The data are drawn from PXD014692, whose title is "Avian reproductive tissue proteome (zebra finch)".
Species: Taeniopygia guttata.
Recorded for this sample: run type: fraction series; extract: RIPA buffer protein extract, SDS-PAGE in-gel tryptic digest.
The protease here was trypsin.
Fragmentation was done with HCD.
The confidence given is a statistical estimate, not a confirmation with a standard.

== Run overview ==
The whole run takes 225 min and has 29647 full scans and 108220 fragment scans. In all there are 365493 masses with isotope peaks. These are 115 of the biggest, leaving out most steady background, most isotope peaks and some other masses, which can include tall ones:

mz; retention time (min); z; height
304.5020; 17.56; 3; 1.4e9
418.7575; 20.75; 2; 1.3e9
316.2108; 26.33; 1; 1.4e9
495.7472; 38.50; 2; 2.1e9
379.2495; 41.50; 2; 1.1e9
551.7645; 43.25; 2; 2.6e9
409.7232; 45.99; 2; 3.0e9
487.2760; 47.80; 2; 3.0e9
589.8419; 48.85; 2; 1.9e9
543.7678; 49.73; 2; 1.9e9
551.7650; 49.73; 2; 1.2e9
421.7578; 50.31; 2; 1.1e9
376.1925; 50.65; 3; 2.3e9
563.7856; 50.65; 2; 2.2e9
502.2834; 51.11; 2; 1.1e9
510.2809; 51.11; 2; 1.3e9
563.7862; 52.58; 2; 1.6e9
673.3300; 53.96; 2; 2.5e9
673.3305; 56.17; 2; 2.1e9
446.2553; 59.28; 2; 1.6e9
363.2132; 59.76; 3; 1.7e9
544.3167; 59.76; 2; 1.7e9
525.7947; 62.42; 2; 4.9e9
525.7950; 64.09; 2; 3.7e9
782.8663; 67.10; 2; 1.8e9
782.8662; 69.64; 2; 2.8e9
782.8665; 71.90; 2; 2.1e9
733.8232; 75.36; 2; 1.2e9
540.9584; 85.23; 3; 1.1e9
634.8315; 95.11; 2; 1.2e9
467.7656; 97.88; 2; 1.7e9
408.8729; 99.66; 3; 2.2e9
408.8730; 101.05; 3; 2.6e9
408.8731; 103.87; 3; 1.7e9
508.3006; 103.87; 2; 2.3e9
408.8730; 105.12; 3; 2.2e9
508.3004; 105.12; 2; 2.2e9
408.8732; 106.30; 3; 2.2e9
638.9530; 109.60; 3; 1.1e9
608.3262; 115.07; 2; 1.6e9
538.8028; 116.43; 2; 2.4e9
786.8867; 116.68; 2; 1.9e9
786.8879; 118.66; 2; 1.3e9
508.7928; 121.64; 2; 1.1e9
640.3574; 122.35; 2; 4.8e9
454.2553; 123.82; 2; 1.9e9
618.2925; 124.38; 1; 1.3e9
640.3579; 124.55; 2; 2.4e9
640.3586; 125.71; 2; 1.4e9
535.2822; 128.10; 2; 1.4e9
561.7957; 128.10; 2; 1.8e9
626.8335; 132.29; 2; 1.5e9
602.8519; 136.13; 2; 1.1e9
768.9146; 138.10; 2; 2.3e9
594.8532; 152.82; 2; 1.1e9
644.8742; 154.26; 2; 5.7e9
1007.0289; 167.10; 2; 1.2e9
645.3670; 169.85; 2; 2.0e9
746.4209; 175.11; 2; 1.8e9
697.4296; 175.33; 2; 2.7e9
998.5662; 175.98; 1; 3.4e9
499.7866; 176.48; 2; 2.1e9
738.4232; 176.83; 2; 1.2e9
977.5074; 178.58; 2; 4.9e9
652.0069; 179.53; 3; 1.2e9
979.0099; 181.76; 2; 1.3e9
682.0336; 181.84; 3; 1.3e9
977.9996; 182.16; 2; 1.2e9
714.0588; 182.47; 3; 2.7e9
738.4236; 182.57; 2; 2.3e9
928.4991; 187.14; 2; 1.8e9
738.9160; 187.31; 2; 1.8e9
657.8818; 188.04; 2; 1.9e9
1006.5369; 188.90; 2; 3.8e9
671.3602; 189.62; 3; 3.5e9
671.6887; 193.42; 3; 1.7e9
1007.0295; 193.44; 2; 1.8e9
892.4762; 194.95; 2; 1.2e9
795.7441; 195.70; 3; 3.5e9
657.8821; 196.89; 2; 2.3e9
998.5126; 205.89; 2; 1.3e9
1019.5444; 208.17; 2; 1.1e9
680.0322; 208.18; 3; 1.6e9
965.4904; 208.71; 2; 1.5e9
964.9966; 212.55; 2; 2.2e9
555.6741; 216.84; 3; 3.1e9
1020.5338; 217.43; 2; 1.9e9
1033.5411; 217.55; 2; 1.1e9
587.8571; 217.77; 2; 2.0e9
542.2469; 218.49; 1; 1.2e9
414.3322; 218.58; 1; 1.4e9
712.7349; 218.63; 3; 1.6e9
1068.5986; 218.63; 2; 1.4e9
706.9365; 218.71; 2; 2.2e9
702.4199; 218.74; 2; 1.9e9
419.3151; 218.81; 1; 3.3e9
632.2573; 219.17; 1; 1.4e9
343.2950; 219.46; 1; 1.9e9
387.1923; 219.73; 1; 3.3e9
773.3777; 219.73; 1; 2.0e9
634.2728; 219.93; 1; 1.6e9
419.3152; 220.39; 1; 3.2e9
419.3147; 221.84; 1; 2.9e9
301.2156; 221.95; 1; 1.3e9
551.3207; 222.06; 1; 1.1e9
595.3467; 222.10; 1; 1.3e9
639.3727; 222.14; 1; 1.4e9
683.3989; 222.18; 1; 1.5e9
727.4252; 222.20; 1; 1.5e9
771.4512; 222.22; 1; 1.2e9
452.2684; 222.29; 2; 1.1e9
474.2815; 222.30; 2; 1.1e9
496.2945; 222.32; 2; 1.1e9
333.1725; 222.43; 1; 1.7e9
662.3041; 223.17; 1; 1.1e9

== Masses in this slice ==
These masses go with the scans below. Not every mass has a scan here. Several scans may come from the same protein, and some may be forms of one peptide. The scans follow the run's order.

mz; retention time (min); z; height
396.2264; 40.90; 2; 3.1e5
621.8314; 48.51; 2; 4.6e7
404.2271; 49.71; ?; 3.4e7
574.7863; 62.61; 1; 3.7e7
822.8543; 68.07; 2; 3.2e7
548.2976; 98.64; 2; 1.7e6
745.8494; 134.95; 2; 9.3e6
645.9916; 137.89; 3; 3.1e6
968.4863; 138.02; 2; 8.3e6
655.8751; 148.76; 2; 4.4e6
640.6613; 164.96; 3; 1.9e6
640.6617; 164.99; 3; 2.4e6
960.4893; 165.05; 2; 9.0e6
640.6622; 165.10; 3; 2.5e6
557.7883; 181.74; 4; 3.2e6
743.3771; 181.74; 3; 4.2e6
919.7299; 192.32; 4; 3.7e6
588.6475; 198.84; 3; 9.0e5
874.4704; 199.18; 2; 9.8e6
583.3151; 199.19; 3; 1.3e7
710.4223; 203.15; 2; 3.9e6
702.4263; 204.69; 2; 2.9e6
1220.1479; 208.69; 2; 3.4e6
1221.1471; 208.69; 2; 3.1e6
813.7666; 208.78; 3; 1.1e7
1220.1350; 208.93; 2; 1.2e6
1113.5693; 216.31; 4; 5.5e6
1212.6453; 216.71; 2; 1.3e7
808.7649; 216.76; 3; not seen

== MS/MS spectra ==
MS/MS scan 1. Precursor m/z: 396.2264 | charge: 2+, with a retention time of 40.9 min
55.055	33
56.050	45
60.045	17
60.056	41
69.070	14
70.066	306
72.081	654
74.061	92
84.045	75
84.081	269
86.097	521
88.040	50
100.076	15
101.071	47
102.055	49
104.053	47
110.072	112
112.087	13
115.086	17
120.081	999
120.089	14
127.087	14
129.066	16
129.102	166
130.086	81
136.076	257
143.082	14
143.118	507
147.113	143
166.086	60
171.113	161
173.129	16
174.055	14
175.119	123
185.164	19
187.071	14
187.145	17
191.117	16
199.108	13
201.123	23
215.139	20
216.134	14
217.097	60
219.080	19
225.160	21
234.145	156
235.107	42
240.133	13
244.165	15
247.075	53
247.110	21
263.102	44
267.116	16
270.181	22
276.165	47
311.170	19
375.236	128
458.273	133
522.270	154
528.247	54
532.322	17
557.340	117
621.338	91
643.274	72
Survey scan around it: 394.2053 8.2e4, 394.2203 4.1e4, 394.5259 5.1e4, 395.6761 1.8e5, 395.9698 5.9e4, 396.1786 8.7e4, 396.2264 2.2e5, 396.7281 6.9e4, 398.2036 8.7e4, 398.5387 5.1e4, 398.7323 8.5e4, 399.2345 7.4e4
Identified fragments:
72.081 → immonium V
86.097 → immonium L/I
143.118 → a2
171.113 → b2
522.270 → y4
458.273 → y4-CH4SO
375.236 → y3
175.119 → y1
557.340 → y5-CH4SO
74.061 → immonium T
621.338 → y5
104.053 → immonium M
276.165 → y2
270.181 → b3
311.170 → y5++
112.087 → immonium R-NH3
Sequence: GLVM[Oxidation]VTR (0.99)
Source protein: Calnexin (CANX, H0YS39)

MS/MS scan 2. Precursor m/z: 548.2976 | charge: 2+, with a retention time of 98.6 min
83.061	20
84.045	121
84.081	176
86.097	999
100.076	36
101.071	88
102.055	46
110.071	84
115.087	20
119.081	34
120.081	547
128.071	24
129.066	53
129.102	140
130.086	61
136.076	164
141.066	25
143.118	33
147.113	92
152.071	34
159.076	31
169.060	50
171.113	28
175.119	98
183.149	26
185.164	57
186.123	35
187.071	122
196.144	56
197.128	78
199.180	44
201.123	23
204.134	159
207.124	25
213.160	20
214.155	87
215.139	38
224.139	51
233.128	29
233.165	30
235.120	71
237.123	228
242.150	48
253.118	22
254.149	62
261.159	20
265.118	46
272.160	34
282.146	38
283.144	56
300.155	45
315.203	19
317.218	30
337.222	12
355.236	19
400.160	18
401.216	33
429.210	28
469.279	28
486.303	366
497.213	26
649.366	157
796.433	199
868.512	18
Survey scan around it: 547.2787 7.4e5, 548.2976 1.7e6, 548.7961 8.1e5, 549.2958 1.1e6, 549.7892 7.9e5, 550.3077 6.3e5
Identified fragments:
86.097 → immonium L/I
120.081 → immonium F
486.303 → y4
796.433 → y6
136.076 → immonium Y
649.366 → y5
187.071 → b2
84.045 → immonium E-H2O
175.119 → y1
197.128 → TL-H2O internal
169.060 → b2-H2O
102.055 → a1
300.155 → b3
282.146 → b3-H2O
215.139 → TL internal
272.160 → a3
143.118 → GI-CO internal
159.076 → a2
233.165 → IF-CO internal
429.210 → b4-H2O
469.279 → y4-NH3
171.113 → GI internal
261.159 → IF internal
Sequence: EGIFYPTLR (0.99)
Source protein: Malignant T-cell-amplified sequence (MCTS1, A0A674HN73)

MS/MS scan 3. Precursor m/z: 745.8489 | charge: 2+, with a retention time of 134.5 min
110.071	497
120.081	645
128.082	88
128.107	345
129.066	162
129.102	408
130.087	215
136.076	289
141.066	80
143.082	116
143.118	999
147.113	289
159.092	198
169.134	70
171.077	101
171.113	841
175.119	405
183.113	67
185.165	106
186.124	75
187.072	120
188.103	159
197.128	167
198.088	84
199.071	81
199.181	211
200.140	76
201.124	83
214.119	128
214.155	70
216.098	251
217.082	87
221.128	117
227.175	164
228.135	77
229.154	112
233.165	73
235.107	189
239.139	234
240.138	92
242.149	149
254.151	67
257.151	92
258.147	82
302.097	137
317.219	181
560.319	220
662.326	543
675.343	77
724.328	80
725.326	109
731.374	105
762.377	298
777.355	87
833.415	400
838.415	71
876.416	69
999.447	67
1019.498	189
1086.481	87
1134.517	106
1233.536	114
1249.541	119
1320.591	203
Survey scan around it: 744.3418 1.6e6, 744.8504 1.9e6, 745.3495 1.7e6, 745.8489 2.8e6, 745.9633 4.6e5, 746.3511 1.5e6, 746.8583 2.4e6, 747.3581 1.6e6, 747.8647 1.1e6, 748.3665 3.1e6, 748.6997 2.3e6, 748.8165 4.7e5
Identified fragments:
143.118 → a2
171.113 → b2
129.102 → y1-H2O
833.415 → y8
762.377 → y7
147.113 → y1
560.319 → y5
130.087 → y1-NH3
1320.591 → y12
159.092 → immonium W
1019.498 → y9
317.219 → y3
242.149 → b3
302.097 → ADD internal
1249.541 → y11
1134.517 → y10
675.343 → y6
214.155 → a3
Sequence: AVADDWASDGWGLK (0.99)
Source protein: Calnexin (CANX, H0YS39)

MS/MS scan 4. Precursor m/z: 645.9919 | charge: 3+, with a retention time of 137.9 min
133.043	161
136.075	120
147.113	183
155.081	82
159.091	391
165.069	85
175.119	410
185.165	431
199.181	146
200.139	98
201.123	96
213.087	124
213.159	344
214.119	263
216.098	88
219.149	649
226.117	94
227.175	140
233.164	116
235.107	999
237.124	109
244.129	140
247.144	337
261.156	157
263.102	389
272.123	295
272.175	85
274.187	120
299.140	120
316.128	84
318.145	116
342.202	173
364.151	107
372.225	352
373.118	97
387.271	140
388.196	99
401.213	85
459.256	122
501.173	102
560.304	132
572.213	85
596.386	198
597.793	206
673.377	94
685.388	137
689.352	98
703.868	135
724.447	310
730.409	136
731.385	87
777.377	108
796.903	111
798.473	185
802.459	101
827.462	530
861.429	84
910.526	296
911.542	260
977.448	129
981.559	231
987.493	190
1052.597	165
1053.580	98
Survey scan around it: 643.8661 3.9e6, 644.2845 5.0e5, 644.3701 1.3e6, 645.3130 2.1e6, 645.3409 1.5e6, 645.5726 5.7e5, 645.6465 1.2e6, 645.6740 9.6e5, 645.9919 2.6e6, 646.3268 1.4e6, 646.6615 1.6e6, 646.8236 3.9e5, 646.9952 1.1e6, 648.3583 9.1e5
Identified fragments:
219.149 → a2
827.462 → y9
372.225 → y4
247.144 → b2
987.493 → y10
147.113 → y1
133.043 → immonium C(cam)
730.409 → y8
560.304 → y6
459.256 → y5
200.139 → y2-H2O
201.123 → y2-NH3
226.117 → PGA internal
216.098 → SGA internal
Sequence: FVLSGANIM[Oxidation]C[Carbamidomethyl]PGLTSPGAK (0.99)
Source protein: Malignant T-cell-amplified sequence (MCTS1, A0A674HN73)

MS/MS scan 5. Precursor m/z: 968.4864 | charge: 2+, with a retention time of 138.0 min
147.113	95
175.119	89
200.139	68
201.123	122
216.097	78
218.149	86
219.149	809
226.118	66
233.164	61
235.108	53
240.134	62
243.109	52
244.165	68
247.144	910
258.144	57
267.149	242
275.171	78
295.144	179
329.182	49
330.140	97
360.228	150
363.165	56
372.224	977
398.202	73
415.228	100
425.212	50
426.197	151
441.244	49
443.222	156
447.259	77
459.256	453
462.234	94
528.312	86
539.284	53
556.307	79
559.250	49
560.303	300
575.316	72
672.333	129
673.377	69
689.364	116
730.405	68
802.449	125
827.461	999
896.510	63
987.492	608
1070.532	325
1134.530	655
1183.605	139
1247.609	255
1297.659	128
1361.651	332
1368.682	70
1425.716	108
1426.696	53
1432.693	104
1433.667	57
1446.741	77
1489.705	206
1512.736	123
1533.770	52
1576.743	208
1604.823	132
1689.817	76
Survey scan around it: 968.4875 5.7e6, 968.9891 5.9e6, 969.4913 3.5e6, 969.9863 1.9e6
Same neutral mass as scan 4, at another charge and at about the same time. Shared peaks include that scan's b2, y1, y4, y5, y6, y8, y9 and y10.
Identified fragments:
827.461 → y9
372.224 → y4
247.144 → b2
219.149 → a2
1134.530 → y11
987.492 → y10
459.256 → y5
1361.651 → y13
1070.532 → y11-CH4SO
560.303 → y6
1247.609 → y12
1576.743 → y16
1489.705 → y15
360.228 → b3
1183.605 → y12-CH4SO
672.333 → b7-NH3
1297.659 → y13-CH4SO
802.449 → b8
1512.736 → y16-CH4SO
201.123 → y2-NH3
689.364 → b7
1425.716 → y15-CH4SO
1432.693 → y14
330.140 → SGAN internal
147.113 → y1
218.149 → y2
216.097 → SGA internal
275.171 → y3
447.259 → b4
1689.817 → y17
575.316 → b6
730.405 → y8
200.139 → y2-H2O
226.118 → PGA internal
258.144 → y3-NH3
243.109 → GAN internal
559.250 → y11-NH3++
441.244 → y5-H2O
329.182 → LSGA internal
Sequence: FVLSGANIM[Oxidation]C[Carbamidomethyl]PGLTSPGAK (0.99)
Source protein: Malignant T-cell-amplified sequence (MCTS1, A0A674HN73)

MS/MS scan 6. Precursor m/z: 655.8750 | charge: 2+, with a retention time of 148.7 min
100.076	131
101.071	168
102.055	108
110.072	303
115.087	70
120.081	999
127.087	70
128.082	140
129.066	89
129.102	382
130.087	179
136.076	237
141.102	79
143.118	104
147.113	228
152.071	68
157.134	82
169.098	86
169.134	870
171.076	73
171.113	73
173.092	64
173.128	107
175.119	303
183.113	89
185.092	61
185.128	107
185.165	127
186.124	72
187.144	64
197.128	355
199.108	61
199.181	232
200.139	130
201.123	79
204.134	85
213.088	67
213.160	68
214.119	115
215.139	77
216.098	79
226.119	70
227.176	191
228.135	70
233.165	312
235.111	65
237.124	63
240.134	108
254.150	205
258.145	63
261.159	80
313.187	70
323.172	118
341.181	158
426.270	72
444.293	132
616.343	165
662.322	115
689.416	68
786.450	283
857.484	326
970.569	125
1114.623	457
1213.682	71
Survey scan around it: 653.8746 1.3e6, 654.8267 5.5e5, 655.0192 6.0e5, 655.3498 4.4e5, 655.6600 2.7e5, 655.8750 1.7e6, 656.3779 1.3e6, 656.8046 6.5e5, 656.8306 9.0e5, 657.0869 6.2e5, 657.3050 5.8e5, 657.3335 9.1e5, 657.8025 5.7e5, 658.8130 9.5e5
Identified fragments:
169.134 → a2
1114.623 → y12
197.128 → b2
857.484 → y9
175.119 → y1
786.450 → y8
254.150 → b3
616.343 → y6
341.181 → b4
444.293 → y4
970.569 → y10
323.172 → b4-H2O
240.134 → GSL-H2O internal
1213.682 → y13
228.135 → GIG internal
313.187 → a4
258.145 → GSL internal
Sequence: PVGSLAGIGDVLGR (0.99)
Source protein: Barrier-to-autointegration factor (BANF1, A0A674GP31)

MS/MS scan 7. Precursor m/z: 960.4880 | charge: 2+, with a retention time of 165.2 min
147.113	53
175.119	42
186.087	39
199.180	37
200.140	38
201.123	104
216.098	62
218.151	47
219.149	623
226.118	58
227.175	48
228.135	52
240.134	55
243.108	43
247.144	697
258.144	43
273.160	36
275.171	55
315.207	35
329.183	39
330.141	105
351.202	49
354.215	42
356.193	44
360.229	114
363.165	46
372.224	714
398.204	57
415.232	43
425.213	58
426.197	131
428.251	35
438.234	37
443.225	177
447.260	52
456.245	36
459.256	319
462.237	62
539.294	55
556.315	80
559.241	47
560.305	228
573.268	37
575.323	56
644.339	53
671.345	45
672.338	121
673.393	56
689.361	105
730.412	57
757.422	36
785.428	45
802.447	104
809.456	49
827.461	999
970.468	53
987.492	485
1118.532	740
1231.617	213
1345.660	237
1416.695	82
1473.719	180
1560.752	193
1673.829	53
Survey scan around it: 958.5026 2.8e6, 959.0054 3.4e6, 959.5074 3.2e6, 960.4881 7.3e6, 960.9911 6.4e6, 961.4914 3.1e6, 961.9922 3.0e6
Relative to scan 4, the neutral mass is about 15.99 Da lighter. The peaks in common include scan 4's b2, y1, y4, y5, y6, y8, y9 and y10.
Identified fragments:
827.461 → y9
1118.532 → y11
372.224 → y4
247.144 → b2
219.149 → a2
987.492 → y10
459.256 → y5
1345.660 → y13
560.305 → y6
1231.617 → y12
1560.752 → y16
1473.719 → y15
672.338 → b7-NH3
360.229 → b3
330.141 → SGAN internal
689.361 → b7
201.123 → y2-NH3
802.447 → b8
1416.695 → y14
216.098 → SGA internal
226.118 → PGA internal
730.412 → y8
575.323 → b6
673.393 → y7
275.171 → y3
1673.829 → y17
970.468 → y10-NH3
147.113 → y1
447.260 → b4
228.135 → NI internal
809.456 → y9-H2O
218.151 → y2
671.345 → b7-H2O
356.193 → GANI internal
258.144 → y3-NH3
243.108 → GAN internal
354.215 → y4-H2O
186.087 → AN internal
329.183 → LSGA internal
200.140 → y2-H2O
456.245 → PGLTS internal
Sequence: FVLSGANIMC[Carbamidomethyl]PGLTSPGAK (0.99)
Source protein: Malignant T-cell-amplified sequence (MCTS1, A0A674HN73)

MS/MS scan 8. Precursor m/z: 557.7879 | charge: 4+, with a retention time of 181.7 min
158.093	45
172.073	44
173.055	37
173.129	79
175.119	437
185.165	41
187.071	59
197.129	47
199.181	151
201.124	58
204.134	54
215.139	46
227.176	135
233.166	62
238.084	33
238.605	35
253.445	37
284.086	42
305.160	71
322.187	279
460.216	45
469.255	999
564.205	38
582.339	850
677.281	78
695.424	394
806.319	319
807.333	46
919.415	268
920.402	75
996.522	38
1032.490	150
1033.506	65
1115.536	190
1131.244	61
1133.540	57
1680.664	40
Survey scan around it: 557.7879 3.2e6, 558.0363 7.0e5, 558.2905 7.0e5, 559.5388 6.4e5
Identified fragments:
469.255 → y3
582.339 → y4
175.119 → y1
695.424 → y5
806.319 → b6
322.187 → y2
919.415 → b7
1115.536 → b9-H2O
199.181 → IL-CO internal
1032.490 → b8
227.176 → IL internal
173.129 → TV-CO internal
677.281 → b5
305.160 → y2-NH3
187.071 → GE internal
201.124 → TV internal
1133.540 → b9
197.129 → LT-H2O internal
215.139 → LT internal
158.093 → y1-NH3
564.205 → b4
996.522 → y8
173.055 → N[Deamidated]G internal
Sequence: C[Carbamidomethyl]HEHIEILTVN[Deamidated]GELLFFR (0.60) / C[Carbamidomethyl]HEHIEILTVNGELLFFR with an M+1 precursor (0.30)
Either deamidation, or the instrument picked a heavier isotope.
Source protein: Malignant T-cell-amplified sequence (MCTS1, A0A674HN73)

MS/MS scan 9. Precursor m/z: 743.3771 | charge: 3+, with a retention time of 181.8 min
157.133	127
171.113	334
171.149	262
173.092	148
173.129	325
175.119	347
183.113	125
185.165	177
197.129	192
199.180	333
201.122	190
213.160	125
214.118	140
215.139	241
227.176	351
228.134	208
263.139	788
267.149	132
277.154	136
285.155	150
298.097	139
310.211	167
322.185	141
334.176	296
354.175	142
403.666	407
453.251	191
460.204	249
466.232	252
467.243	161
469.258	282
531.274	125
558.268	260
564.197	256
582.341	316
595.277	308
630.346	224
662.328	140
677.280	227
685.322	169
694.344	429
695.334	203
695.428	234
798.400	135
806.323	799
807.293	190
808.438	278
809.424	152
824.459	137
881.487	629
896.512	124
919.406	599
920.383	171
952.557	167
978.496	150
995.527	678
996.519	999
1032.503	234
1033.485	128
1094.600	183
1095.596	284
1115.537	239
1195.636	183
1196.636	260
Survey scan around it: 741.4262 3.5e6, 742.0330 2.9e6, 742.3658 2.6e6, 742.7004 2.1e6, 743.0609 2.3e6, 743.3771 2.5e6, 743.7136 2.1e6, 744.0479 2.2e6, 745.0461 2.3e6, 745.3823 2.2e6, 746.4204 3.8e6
Identified fragments:
996.519 → y8
806.323 → b6
881.487 → y7
919.406 → b7
403.666 → b6++
227.176 → IL internal
175.119 → y1
199.180 → IL-CO internal
173.129 → TV-CO internal
582.341 → y4
1095.596 → y9
469.258 → y3
1196.636 → y10
558.268 → b9-H2O++
564.197 → b4
460.204 → b7++
215.139 → LT internal
1115.537 → b9-H2O
695.428 → y5
1032.503 → b8
677.280 → b5
197.129 → LT-H2O internal
201.122 → TV internal
978.496 → y8-H2O
322.185 → y2
298.097 → b2
824.459 → y6
183.113 → TV-H2O internal
Sequence: C[Carbamidomethyl]HEHIEILTVN[Deamidated]GELLFFR (0.85) / C[Carbamidomethyl]HEHIEILTVNGELLFFR with an M+1 precursor (0.05)
Either deamidation, or the instrument picked a heavier isotope.
Source protein: Malignant T-cell-amplified sequence (MCTS1, A0A674HN73)

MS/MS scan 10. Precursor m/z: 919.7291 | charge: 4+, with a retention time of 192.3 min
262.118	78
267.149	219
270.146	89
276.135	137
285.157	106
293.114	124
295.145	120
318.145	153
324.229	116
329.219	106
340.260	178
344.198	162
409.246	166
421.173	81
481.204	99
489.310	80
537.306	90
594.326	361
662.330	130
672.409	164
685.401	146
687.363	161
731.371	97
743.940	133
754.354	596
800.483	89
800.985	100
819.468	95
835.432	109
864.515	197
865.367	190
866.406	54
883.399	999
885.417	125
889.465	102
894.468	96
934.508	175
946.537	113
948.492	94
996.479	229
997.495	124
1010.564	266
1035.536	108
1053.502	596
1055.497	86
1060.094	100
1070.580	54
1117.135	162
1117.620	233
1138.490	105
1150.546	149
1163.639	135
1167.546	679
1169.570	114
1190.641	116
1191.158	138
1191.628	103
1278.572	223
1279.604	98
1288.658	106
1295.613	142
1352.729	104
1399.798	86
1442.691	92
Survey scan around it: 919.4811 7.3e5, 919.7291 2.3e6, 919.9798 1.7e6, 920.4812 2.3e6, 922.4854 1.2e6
Identified fragments:
883.399 → y8
1167.546 → y11
1053.502 → y10
754.354 → y7
594.326 → y6
1010.564 → b17++
996.479 → y9
1278.572 → y12-NH3
864.515 → b15++
340.260 → LII internal
934.508 → b8
409.246 → y3
672.409 → b6
1117.135 → b19++
344.198 → PFV internal
1295.613 → y12
276.135 → FQ internal
1163.639 → b10
743.940 → b13++
293.114 → YE internal
1190.641 → b20++
324.229 → PLI internal
1035.536 → b9
329.219 → b3
285.157 → NGI internal
800.985 → b14++ isotope
1060.094 → b18++
819.468 → b7
1442.691 → y13
537.306 → y5
800.483 → b14++
421.173 → QYE internal
262.118 → NF internal
Sequence: LSKPFVFDTKPLIIQYEVNFQNGIEC[Carbamidomethyl]GGAYVK with an M+1 precursor (0.90) / LSKPFVFDTKPLIIQYEVN[Deamidated]FQNGIEC[Carbamidomethyl]GGAYVK (0.10)
Either deamidation, or the instrument picked a heavier isotope.
Source protein: Calnexin (CANX, H0YS39)

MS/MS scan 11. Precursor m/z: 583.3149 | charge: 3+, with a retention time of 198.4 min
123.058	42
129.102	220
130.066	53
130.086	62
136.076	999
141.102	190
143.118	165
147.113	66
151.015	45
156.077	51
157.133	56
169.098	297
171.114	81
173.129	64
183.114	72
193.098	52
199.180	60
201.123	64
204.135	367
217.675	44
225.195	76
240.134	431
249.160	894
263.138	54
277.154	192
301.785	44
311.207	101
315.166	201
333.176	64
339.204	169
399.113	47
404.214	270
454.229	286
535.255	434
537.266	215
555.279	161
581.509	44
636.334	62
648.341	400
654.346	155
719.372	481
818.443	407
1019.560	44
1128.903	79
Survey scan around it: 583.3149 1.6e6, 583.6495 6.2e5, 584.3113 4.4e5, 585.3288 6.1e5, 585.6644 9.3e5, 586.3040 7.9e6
Identified fragments:
136.076 → immonium Y
249.160 → a2
719.372 → y7
535.255 → y5
240.134 → PAA internal
818.443 → y8
648.341 → y6
204.135 → y2
169.098 → PA internal
454.229 → PAAVD internal
404.214 → y4
129.102 → y1-H2O
315.166 → y3-H2O
277.154 → b2
141.102 → PA-CO internal
339.204 → PAAV internal
143.118 → AV-CO internal
555.279 → PAAVDT internal
171.114 → AV internal
183.114 → TV-H2O internal
147.113 → y1
201.123 → TV internal
333.176 → y3
173.129 → TV-CO internal
130.086 → y1-NH3
Sequence: LYPAAVDTVVAIMAEGK (0.99)
Source protein: Malignant T-cell-amplified sequence (MCTS1, A0A674HN73)

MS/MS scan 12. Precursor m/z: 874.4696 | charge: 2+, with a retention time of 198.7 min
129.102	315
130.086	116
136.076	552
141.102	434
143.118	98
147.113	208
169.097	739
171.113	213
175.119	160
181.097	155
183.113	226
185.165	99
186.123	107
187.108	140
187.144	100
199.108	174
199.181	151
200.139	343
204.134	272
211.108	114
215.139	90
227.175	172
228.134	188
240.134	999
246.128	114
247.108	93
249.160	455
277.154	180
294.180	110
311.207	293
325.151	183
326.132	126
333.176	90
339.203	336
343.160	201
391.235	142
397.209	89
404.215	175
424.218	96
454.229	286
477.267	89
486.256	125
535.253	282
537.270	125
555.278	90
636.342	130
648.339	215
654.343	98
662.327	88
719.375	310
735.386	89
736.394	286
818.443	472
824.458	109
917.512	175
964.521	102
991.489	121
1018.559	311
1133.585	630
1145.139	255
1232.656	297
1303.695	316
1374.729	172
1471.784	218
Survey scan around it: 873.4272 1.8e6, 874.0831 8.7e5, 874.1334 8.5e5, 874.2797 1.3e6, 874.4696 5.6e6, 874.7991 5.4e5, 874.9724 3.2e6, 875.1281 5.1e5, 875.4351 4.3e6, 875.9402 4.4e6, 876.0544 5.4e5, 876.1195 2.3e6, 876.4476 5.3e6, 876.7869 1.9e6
The same neutral mass as scan 11, at another charge and at about the same time. The peaks in common include scan 11's y1, y2, y3, y4, y5, y6, y7 and y8.
Identified fragments:
240.134 → PAA internal
169.097 → PA internal
1133.585 → y11
136.076 → immonium Y
818.443 → y8
249.160 → a2
141.102 → PA-CO internal
339.203 → PAAV internal
1303.695 → y13
129.102 → y1-H2O
1018.559 → y10
719.375 → y7
1232.656 → y12
454.229 → PAAVD internal
736.394 → y15++
535.253 → y5
204.134 → y2
1471.784 → y15
648.339 → y6
171.113 → AV internal
147.113 → y1
277.154 → b2
917.512 → y9
404.215 → y4
1374.729 → y14
187.108 → y2-NH3
130.086 → y1-NH3
186.123 → y2-H2O
143.118 → AV-CO internal
333.176 → y3
555.278 → PAAVDT internal
Sequence: LYPAAVDTVVAIMAEGK (0.99)
Source protein: Malignant T-cell-amplified sequence (MCTS1, A0A674HN73)

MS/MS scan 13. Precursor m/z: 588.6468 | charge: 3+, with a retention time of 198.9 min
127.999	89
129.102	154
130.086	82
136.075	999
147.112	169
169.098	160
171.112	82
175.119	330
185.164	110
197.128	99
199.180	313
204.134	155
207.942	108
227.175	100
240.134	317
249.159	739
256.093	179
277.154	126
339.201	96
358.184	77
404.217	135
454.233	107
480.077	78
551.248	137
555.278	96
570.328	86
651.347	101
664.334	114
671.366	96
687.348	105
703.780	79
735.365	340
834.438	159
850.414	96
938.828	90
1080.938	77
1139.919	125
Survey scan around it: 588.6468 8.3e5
Against scan 12, this peptide measures about 15.99 Da heavier. Recurring here: that scan's b2, y1, y2 and y4. Moved by the same mass: that scan's y5 to 551.248, y6 to 664.334, y7 to 735.365, y8 to 834.438.
Identified fragments:
136.075 → immonium Y
249.159 → a2
735.365 → y7
240.134 → PAA internal
147.112 → y1
169.098 → PA internal
834.438 → y8
204.134 → y2
129.102 → y1-H2O
551.248 → y5
404.217 → y4
277.154 → b2
664.334 → y6
687.348 → y14-NH3++
651.347 → y13-H2O++
339.201 → PAAV internal
555.278 → PAAVDT internal
130.086 → y1-NH3
171.112 → AV internal
Sequence: LYPAAVDTVVAIM[Oxidation]AEGK (0.99)
Source protein: Malignant T-cell-amplified sequence (MCTS1, A0A674HN73)

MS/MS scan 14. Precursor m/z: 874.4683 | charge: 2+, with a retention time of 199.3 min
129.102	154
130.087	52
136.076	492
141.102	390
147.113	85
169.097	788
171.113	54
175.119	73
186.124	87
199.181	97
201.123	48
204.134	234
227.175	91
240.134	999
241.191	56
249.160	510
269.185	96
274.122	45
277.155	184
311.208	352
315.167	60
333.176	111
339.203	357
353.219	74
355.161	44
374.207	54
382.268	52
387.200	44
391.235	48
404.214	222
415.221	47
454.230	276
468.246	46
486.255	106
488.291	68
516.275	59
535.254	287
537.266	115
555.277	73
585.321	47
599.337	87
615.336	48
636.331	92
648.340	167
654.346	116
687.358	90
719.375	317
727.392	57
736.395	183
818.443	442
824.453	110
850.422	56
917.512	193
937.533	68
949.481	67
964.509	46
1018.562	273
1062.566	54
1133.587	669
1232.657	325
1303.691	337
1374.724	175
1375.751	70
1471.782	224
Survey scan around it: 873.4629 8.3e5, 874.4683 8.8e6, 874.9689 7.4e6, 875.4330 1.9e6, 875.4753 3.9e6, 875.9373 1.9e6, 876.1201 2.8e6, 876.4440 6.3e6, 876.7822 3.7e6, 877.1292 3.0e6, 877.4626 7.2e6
Same neutral mass as scan 11, in a different charge state. The peaks in common include scan 11's y1, y2, y3, y4, y5, y6, y7 and y8.
Identified fragments:
240.134 → PAA internal
169.097 → PA internal
1133.587 → y11
249.160 → a2
136.076 → immonium Y
818.443 → y8
141.102 → PA-CO internal
339.203 → PAAV internal
1303.691 → y13
1232.657 → y12
719.375 → y7
535.254 → y5
454.230 → PAAVD internal
1018.562 → y10
204.134 → y2
1471.782 → y15
404.214 → y4
917.512 → y9
277.155 → b2
736.395 → y15++
1374.724 → y14
648.340 → y6
129.102 → y1-H2O
333.176 → y3
186.124 → y2-H2O
147.113 → y1
555.277 → PAAVDT internal
315.167 → y3-H2O
727.392 → y15-H2O++
374.207 → b3
171.113 → AV internal
130.087 → y1-NH3
201.123 → TV internal
415.221 → VDTV internal
Sequence: LYPAAVDTVVAIMAEGK (0.99)
Source protein: Malignant T-cell-amplified sequence (MCTS1, A0A674HN73)

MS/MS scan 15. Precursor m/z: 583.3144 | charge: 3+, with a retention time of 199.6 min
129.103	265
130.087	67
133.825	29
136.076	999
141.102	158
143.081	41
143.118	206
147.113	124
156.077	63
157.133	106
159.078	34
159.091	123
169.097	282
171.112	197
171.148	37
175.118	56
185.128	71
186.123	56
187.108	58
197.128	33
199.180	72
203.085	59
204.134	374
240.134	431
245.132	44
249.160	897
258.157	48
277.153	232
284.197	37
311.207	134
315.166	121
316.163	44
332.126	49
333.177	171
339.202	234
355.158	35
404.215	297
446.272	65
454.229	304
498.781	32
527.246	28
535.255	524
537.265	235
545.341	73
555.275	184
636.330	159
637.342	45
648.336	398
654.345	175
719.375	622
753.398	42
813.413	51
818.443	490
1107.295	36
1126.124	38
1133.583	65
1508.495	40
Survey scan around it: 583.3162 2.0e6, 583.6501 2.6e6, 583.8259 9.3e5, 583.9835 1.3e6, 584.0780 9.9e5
Same neutral mass as scan 14, in a different charge state and at about the same time. Shared peaks include that scan's y2, y3, y4, y5, y6, y7, y8 and y11.
Identified fragments:
136.076 → immonium Y
249.160 → a2
719.375 → y7
535.255 → y5
818.443 → y8
240.134 → PAA internal
648.336 → y6
204.134 → y2
454.229 → PAAVD internal
404.215 → y4
169.097 → PA internal
129.103 → y1-H2O
339.202 → PAAV internal
277.153 → b2
143.118 → AV-CO internal
171.112 → AV internal
555.275 → PAAVDT internal
333.177 → y3
141.102 → PA-CO internal
147.113 → y1
315.166 → y3-H2O
157.133 → AI-CO internal
185.128 → AI internal
130.087 → y1-NH3
1133.583 → y11
203.085 → MA internal
187.108 → y2-NH3
186.123 → y2-H2O
813.413 → b8-H2O
332.126 → MAE internal
245.132 → IM internal
316.163 → y6-NH3++
143.081 → AA internal
284.197 → VAI internal
Sequence: LYPAAVDTVVAIMAEGK (0.99)
Source protein: Malignant T-cell-amplified sequence (MCTS1, A0A674HN73)

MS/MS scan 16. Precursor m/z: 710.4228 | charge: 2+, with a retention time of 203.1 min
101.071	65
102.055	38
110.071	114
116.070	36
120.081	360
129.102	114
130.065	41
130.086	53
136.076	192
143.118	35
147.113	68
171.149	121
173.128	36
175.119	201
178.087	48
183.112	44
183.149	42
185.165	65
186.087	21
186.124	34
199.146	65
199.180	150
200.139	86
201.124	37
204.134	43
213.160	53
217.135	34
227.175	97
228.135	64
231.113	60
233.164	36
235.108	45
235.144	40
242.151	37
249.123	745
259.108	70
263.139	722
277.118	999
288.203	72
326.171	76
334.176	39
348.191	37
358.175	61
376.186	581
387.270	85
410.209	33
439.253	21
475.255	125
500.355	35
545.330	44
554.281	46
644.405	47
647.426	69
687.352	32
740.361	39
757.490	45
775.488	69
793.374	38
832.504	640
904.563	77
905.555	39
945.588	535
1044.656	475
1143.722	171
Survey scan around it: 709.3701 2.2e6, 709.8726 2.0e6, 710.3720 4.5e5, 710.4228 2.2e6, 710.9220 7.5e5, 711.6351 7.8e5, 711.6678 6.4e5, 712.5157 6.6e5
Identified fragments:
277.118 → b2
249.123 → a2
263.139 → YV internal
832.504 → y7
376.186 → b3
945.588 → y8
1044.656 → y9
120.081 → immonium F
175.119 → y1
136.076 → immonium Y
1143.722 → y10
475.255 → b4
171.149 → VV-CO internal
387.270 → y3
288.203 → y2
259.108 → b2-H2O
647.426 → y5
775.488 → y6
199.146 → VV internal
101.071 → immonium Q
185.165 → VL-CO internal
358.175 → b3-H2O
213.160 → VL internal
235.144 → YV-CO internal
348.191 → a3
500.355 → y4
186.087 → GQ internal
Sequence: [Acetyl]-AYVVLGQFLVLR (0.70)
Source protein: Barrier-to-autointegration factor (BANF1, A0A674GP31), if the peptide is right

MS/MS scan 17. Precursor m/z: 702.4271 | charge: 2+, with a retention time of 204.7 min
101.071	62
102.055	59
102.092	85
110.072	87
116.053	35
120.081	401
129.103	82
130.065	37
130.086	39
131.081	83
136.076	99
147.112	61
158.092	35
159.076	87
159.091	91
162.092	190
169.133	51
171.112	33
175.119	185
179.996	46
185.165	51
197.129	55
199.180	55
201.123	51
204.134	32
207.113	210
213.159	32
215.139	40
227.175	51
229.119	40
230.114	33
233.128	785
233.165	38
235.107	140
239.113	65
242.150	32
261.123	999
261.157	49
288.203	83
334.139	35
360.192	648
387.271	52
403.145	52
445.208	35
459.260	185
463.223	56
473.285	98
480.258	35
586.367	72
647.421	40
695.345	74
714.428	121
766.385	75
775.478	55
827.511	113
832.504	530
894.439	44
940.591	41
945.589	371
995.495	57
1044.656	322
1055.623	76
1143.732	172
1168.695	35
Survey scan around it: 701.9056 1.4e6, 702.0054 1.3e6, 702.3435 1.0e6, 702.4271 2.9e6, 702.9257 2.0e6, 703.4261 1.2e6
Identified fragments:
261.123 → b2
233.128 → a2
360.192 → b3
832.504 → y7
120.081 → immonium F
945.589 → y8
1044.656 → y9
175.119 → y1
459.260 → b4
1143.732 → y10
136.076 → immonium Y
288.203 → y2
101.071 → immonium Q
775.478 → y6
387.271 → y3
185.165 → VL-CO internal
261.157 → FL internal
647.421 → y5
233.165 → FL-CO internal
158.092 → y1-NH3
171.112 → LG internal
213.159 → VL internal
Sequence: [Delta:H(2)C(2)]-AYVVLGQFLVLR (0.80)
Source protein: Barrier-to-autointegration factor (BANF1, A0A674GP31), if the peptide is right

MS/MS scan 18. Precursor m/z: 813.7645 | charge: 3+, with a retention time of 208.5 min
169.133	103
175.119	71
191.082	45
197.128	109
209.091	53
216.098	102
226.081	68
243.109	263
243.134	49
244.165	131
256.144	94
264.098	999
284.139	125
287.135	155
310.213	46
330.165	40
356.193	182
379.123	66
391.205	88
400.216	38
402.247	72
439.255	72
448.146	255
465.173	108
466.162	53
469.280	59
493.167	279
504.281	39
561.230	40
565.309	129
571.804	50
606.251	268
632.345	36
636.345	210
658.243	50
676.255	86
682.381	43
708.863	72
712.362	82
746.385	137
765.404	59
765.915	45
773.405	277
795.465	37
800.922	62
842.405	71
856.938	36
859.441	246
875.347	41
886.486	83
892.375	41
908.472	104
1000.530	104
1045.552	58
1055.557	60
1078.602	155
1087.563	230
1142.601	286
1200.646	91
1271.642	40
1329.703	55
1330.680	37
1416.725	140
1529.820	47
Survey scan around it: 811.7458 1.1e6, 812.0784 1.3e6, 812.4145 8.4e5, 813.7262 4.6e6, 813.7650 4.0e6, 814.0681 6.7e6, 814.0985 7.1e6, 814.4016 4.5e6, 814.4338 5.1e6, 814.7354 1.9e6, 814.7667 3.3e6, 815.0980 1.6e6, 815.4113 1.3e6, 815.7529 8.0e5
Identified fragments:
1142.601 → y9
243.109 → b2
859.441 → b7
356.193 → b3
1078.602 → y9-CH4SO
746.385 → y6
244.165 → y2
391.205 → y3
712.362 → b6
439.255 → PVIE internal
842.405 → b7-NH3
226.081 → b2-NH3
1055.557 → b9
469.280 → b4
1045.552 → y8
571.804 → y9++
310.213 → PVI internal
1271.642 → y10
504.281 → y4
632.345 → y5
Sequence: NQLIDQFPVIEPWLNQIM[Oxidation]PK (0.99)
Source protein: Malignant T-cell-amplified sequence (MCTS1, A0A674HN73)

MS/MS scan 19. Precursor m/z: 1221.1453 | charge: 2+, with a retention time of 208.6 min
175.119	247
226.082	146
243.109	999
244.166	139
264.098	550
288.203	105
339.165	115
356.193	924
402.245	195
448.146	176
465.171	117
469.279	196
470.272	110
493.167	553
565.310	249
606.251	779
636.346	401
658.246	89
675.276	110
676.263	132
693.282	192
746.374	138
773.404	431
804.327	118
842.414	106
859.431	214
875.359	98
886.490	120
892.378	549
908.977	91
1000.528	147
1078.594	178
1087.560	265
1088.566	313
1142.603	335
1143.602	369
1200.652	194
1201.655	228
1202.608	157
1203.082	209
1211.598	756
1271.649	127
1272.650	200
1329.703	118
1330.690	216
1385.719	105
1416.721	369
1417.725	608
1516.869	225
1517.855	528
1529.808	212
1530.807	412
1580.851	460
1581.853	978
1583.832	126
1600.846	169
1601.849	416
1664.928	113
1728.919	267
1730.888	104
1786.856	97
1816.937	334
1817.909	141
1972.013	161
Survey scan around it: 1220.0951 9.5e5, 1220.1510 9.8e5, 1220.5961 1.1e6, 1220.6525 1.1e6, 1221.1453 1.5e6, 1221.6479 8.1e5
Identified fragments:
243.109 → b2
1581.853 → y13 isotope
356.193 → b3
1580.851 → y13
1143.602 → y9 isotope
1142.603 → y9
859.431 → b7
1272.650 → y10 isotope
469.279 → b4
226.082 → b2-NH3
244.166 → y2
1271.649 → y10
339.165 → b3-NH3
Sequence: NQLIDQFPVIEPWLNQIM[Oxidation]PK with an M+2 precursor (0.85)
Source protein: Malignant T-cell-amplified sequence (MCTS1, A0A674HN73)

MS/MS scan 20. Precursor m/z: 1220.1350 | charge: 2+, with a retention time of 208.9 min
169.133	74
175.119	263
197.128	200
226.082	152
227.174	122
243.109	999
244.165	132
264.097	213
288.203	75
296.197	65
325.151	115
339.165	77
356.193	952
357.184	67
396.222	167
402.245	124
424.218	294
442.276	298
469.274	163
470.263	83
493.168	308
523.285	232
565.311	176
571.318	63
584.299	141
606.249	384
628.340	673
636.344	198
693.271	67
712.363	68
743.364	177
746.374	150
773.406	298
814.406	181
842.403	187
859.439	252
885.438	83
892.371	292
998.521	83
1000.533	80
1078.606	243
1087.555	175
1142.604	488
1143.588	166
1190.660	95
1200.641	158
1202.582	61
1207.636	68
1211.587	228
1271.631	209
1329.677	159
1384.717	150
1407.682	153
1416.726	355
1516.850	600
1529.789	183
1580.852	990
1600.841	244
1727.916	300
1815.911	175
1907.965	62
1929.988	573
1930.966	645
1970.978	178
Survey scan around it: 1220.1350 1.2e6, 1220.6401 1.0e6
Same neutral mass as scan 18, in a different charge state and at about the same time. Shared peaks include that scan's b3, b4, b6, b7, y2, y6, y9 and y10.
Identified fragments:
243.109 → b2
1580.852 → y13
356.193 → b3
1516.850 → y13-CH4SO
1142.604 → y9
1727.916 → y14
859.439 → b7
1078.606 → y9-CH4SO
1271.631 → y10
842.403 → b7-NH3
1970.978 → y16
469.274 → b4
226.082 → b2-NH3
1384.717 → y11
746.374 → y6
584.299 → b5
244.165 → y2
470.263 → QLID internal
339.165 → b3-NH3
712.363 → b6
1207.636 → y10-CH4SO
Sequence: NQLIDQFPVIEPWLNQIM[Oxidation]PK (0.99)
Source protein: Malignant T-cell-amplified sequence (MCTS1, A0A674HN73)

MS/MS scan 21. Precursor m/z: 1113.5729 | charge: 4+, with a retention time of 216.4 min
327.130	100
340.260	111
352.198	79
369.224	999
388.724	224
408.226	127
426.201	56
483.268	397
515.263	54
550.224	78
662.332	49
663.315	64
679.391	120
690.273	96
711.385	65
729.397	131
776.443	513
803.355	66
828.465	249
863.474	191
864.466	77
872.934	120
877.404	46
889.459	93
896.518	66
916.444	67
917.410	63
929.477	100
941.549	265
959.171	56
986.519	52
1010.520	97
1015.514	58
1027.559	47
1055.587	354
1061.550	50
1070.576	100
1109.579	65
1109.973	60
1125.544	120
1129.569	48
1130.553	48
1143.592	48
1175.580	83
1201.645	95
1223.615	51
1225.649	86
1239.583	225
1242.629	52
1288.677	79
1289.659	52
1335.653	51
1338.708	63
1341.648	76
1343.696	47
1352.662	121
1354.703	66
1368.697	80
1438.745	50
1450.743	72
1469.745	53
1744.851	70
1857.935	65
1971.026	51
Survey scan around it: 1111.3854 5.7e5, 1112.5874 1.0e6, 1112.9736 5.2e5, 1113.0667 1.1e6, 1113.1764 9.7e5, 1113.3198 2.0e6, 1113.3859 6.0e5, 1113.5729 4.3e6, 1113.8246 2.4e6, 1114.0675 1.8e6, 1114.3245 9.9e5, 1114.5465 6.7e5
Identified fragments:
369.224 → y3
776.443 → y7
483.268 → y4
1055.587 → b9
941.549 → b8
828.465 → b7
1239.583 → y11
388.724 → y7++
863.474 → y8
729.397 → b6
408.226 → PPVN internal
1352.662 → y12
1125.544 → y10
679.391 → y6
872.934 → b15++
929.477 → b16++
327.130 → NPD internal
1010.520 → y9
690.273 → PDNSFE internal
1175.580 → y11-CH4SO
352.198 → b3
1450.743 → b13-H2O
1744.851 → b15
1354.703 → b24-H2O++
711.385 → b6-H2O
1857.935 → b16
515.263 → b4
1971.026 → b17
1335.653 → y12-NH3
Sequence: THLYTLVLNPDNSFEILVDQTVVNSGNLLNDM[Oxidation]SPPVNPPR with an M+2 precursor (0.75) / THLYTLVLNPDNSFEILVDQTVVN[Deamidated]SGNLLNDM[Oxidation]SPPVNPPR with an M+1 precursor (0.05)
Either deamidation, or the instrument picked a heavier isotope.
Source protein: Calnexin (CANX, H0YS39)

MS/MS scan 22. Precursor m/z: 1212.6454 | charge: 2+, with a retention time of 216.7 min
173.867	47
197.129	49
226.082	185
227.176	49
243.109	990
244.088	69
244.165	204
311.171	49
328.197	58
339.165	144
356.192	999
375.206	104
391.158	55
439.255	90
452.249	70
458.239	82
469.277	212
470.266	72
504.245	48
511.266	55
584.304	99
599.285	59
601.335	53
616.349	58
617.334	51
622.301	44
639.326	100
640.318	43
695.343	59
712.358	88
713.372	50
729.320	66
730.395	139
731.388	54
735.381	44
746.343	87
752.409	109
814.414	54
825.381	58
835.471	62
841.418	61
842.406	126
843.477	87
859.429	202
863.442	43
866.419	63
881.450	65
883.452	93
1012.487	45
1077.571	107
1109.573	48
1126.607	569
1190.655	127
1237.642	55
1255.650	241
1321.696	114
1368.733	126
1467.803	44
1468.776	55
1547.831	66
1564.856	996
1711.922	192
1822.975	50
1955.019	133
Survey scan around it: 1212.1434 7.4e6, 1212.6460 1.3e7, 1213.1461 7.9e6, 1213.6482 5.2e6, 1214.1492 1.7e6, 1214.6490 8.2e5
Identified fragments:
356.192 → b3
1564.856 → y13
243.109 → b2
1126.607 → y9
1255.650 → y10
469.277 → b4
244.165 → y2
859.429 → b7
1711.922 → y14
226.082 → b2-NH3
339.165 → b3-NH3
730.395 → y6
1955.019 → y16
842.406 → b7-NH3
1368.733 → y11
752.409 → PWLNQI internal
375.206 → y3
639.326 → PWLNQ internal
584.304 → b5
439.255 → PVIE internal
712.358 → b6
843.477 → y7
452.249 → b4-NH3
1547.831 → y13-NH3
841.418 → b7-H2O
616.349 → y5
328.197 → a3
511.266 → PWLN internal
1237.642 → y10-H2O
391.158 → DQF internal
227.176 → LI internal
197.129 → PV internal
1109.573 → y9-NH3
504.245 → IDQF internal
1467.803 → y12
Sequence: NQLIDQFPVIEPWLNQIMPK with an M+1 precursor (0.99)
Source protein: Malignant T-cell-amplified sequence (MCTS1, A0A674HN73)

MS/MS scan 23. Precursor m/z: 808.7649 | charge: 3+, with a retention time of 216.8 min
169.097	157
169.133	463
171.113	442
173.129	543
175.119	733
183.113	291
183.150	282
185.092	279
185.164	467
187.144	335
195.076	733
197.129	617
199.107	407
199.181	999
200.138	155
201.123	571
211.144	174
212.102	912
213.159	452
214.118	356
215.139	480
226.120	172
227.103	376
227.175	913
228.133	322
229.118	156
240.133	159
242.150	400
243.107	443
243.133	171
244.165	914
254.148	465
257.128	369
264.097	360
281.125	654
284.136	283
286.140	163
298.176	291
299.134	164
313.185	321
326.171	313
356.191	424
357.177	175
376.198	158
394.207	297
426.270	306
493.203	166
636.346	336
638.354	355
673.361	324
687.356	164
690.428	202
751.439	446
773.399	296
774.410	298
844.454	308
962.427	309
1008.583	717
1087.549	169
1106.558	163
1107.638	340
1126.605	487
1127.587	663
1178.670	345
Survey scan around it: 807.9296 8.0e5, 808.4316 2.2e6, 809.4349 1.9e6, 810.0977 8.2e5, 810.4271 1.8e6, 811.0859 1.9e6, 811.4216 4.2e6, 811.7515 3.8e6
Identified fragments: none made
Sequence: not identified

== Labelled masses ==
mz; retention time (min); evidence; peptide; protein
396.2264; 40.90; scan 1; GLVM[Oxidation]VTR; CANX
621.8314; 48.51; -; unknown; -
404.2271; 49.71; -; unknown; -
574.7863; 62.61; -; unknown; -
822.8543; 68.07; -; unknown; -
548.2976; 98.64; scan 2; EGIFYPTLR; MCTS1
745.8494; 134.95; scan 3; AVADDWASDGWGLK; CANX
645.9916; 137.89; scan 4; FVLSGANIM[Oxidation]C[Carbamidomethyl]PGLTSPGAK; MCTS1
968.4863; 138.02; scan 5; FVLSGANIM[Oxidation]C[Carbamidomethyl]PGLTSPGAK; MCTS1
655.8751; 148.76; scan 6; PVGSLAGIGDVLGR; BANF1
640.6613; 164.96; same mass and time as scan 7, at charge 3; FVLSGANIMC[Carbamidomethyl]PGLTSPGAK; MCTS1
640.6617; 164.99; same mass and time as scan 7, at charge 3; FVLSGANIMC[Carbamidomethyl]PGLTSPGAK; MCTS1
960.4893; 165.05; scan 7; FVLSGANIMC[Carbamidomethyl]PGLTSPGAK; MCTS1
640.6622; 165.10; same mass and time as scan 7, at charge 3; FVLSGANIMC[Carbamidomethyl]PGLTSPGAK; MCTS1
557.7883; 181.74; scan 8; C[Carbamidomethyl]HEHIEILTVN[Deamidated]GELLFFR (uncertain); MCTS1
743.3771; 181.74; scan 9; C[Carbamidomethyl]HEHIEILTVN[Deamidated]GELLFFR; MCTS1
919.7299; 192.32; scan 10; LSKPFVFDTKPLIIQYEVNFQNGIEC[Carbamidomethyl]GGAYVK with an M+1 precursor; CANX
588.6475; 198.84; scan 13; LYPAAVDTVVAIM[Oxidation]AEGK; MCTS1
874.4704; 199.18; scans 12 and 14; LYPAAVDTVVAIMAEGK; MCTS1
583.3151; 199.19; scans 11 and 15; LYPAAVDTVVAIMAEGK; MCTS1
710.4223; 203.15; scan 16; [Acetyl]-AYVVLGQFLVLR (uncertain); BANF1, if the peptide is right
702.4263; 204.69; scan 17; [Delta:H(2)C(2)]-AYVVLGQFLVLR (uncertain); BANF1, if the peptide is right
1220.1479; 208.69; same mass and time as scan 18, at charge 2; NQLIDQFPVIEPWLNQIM[Oxidation]PK; MCTS1
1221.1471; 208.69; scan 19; NQLIDQFPVIEPWLNQIM[Oxidation]PK with an M+2 precursor; MCTS1
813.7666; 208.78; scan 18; NQLIDQFPVIEPWLNQIM[Oxidation]PK; MCTS1
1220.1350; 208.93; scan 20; NQLIDQFPVIEPWLNQIM[Oxidation]PK; MCTS1
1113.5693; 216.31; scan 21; THLYTLVLNPDNSFEILVDQTVVNSGNLLNDM[Oxidation]SPPVNPPR with an M+2 precursor (uncertain); CANX
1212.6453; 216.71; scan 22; NQLIDQFPVIEPWLNQIMPK with an M+1 precursor; MCTS1
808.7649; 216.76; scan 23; unknown; -

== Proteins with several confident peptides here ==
- Scans 1, 3, 10 and 21: 4 peptides of Calnexin (CANX, H0YS39). These scans cover residues 124-130, 140-171, 240-279 and 450-463 of its 606 residues.
- Scans 2, 4, 5, 7, 8, 9, 11, 12, 13, 14, 15, 18, 19, 20 and 22: 5 peptides of Malignant T-cell-amplified sequence (MCTS1, A0A674HN73). These scans cover residues 41-60, 69-86, 89-97 and 118-153 of its 195 residues.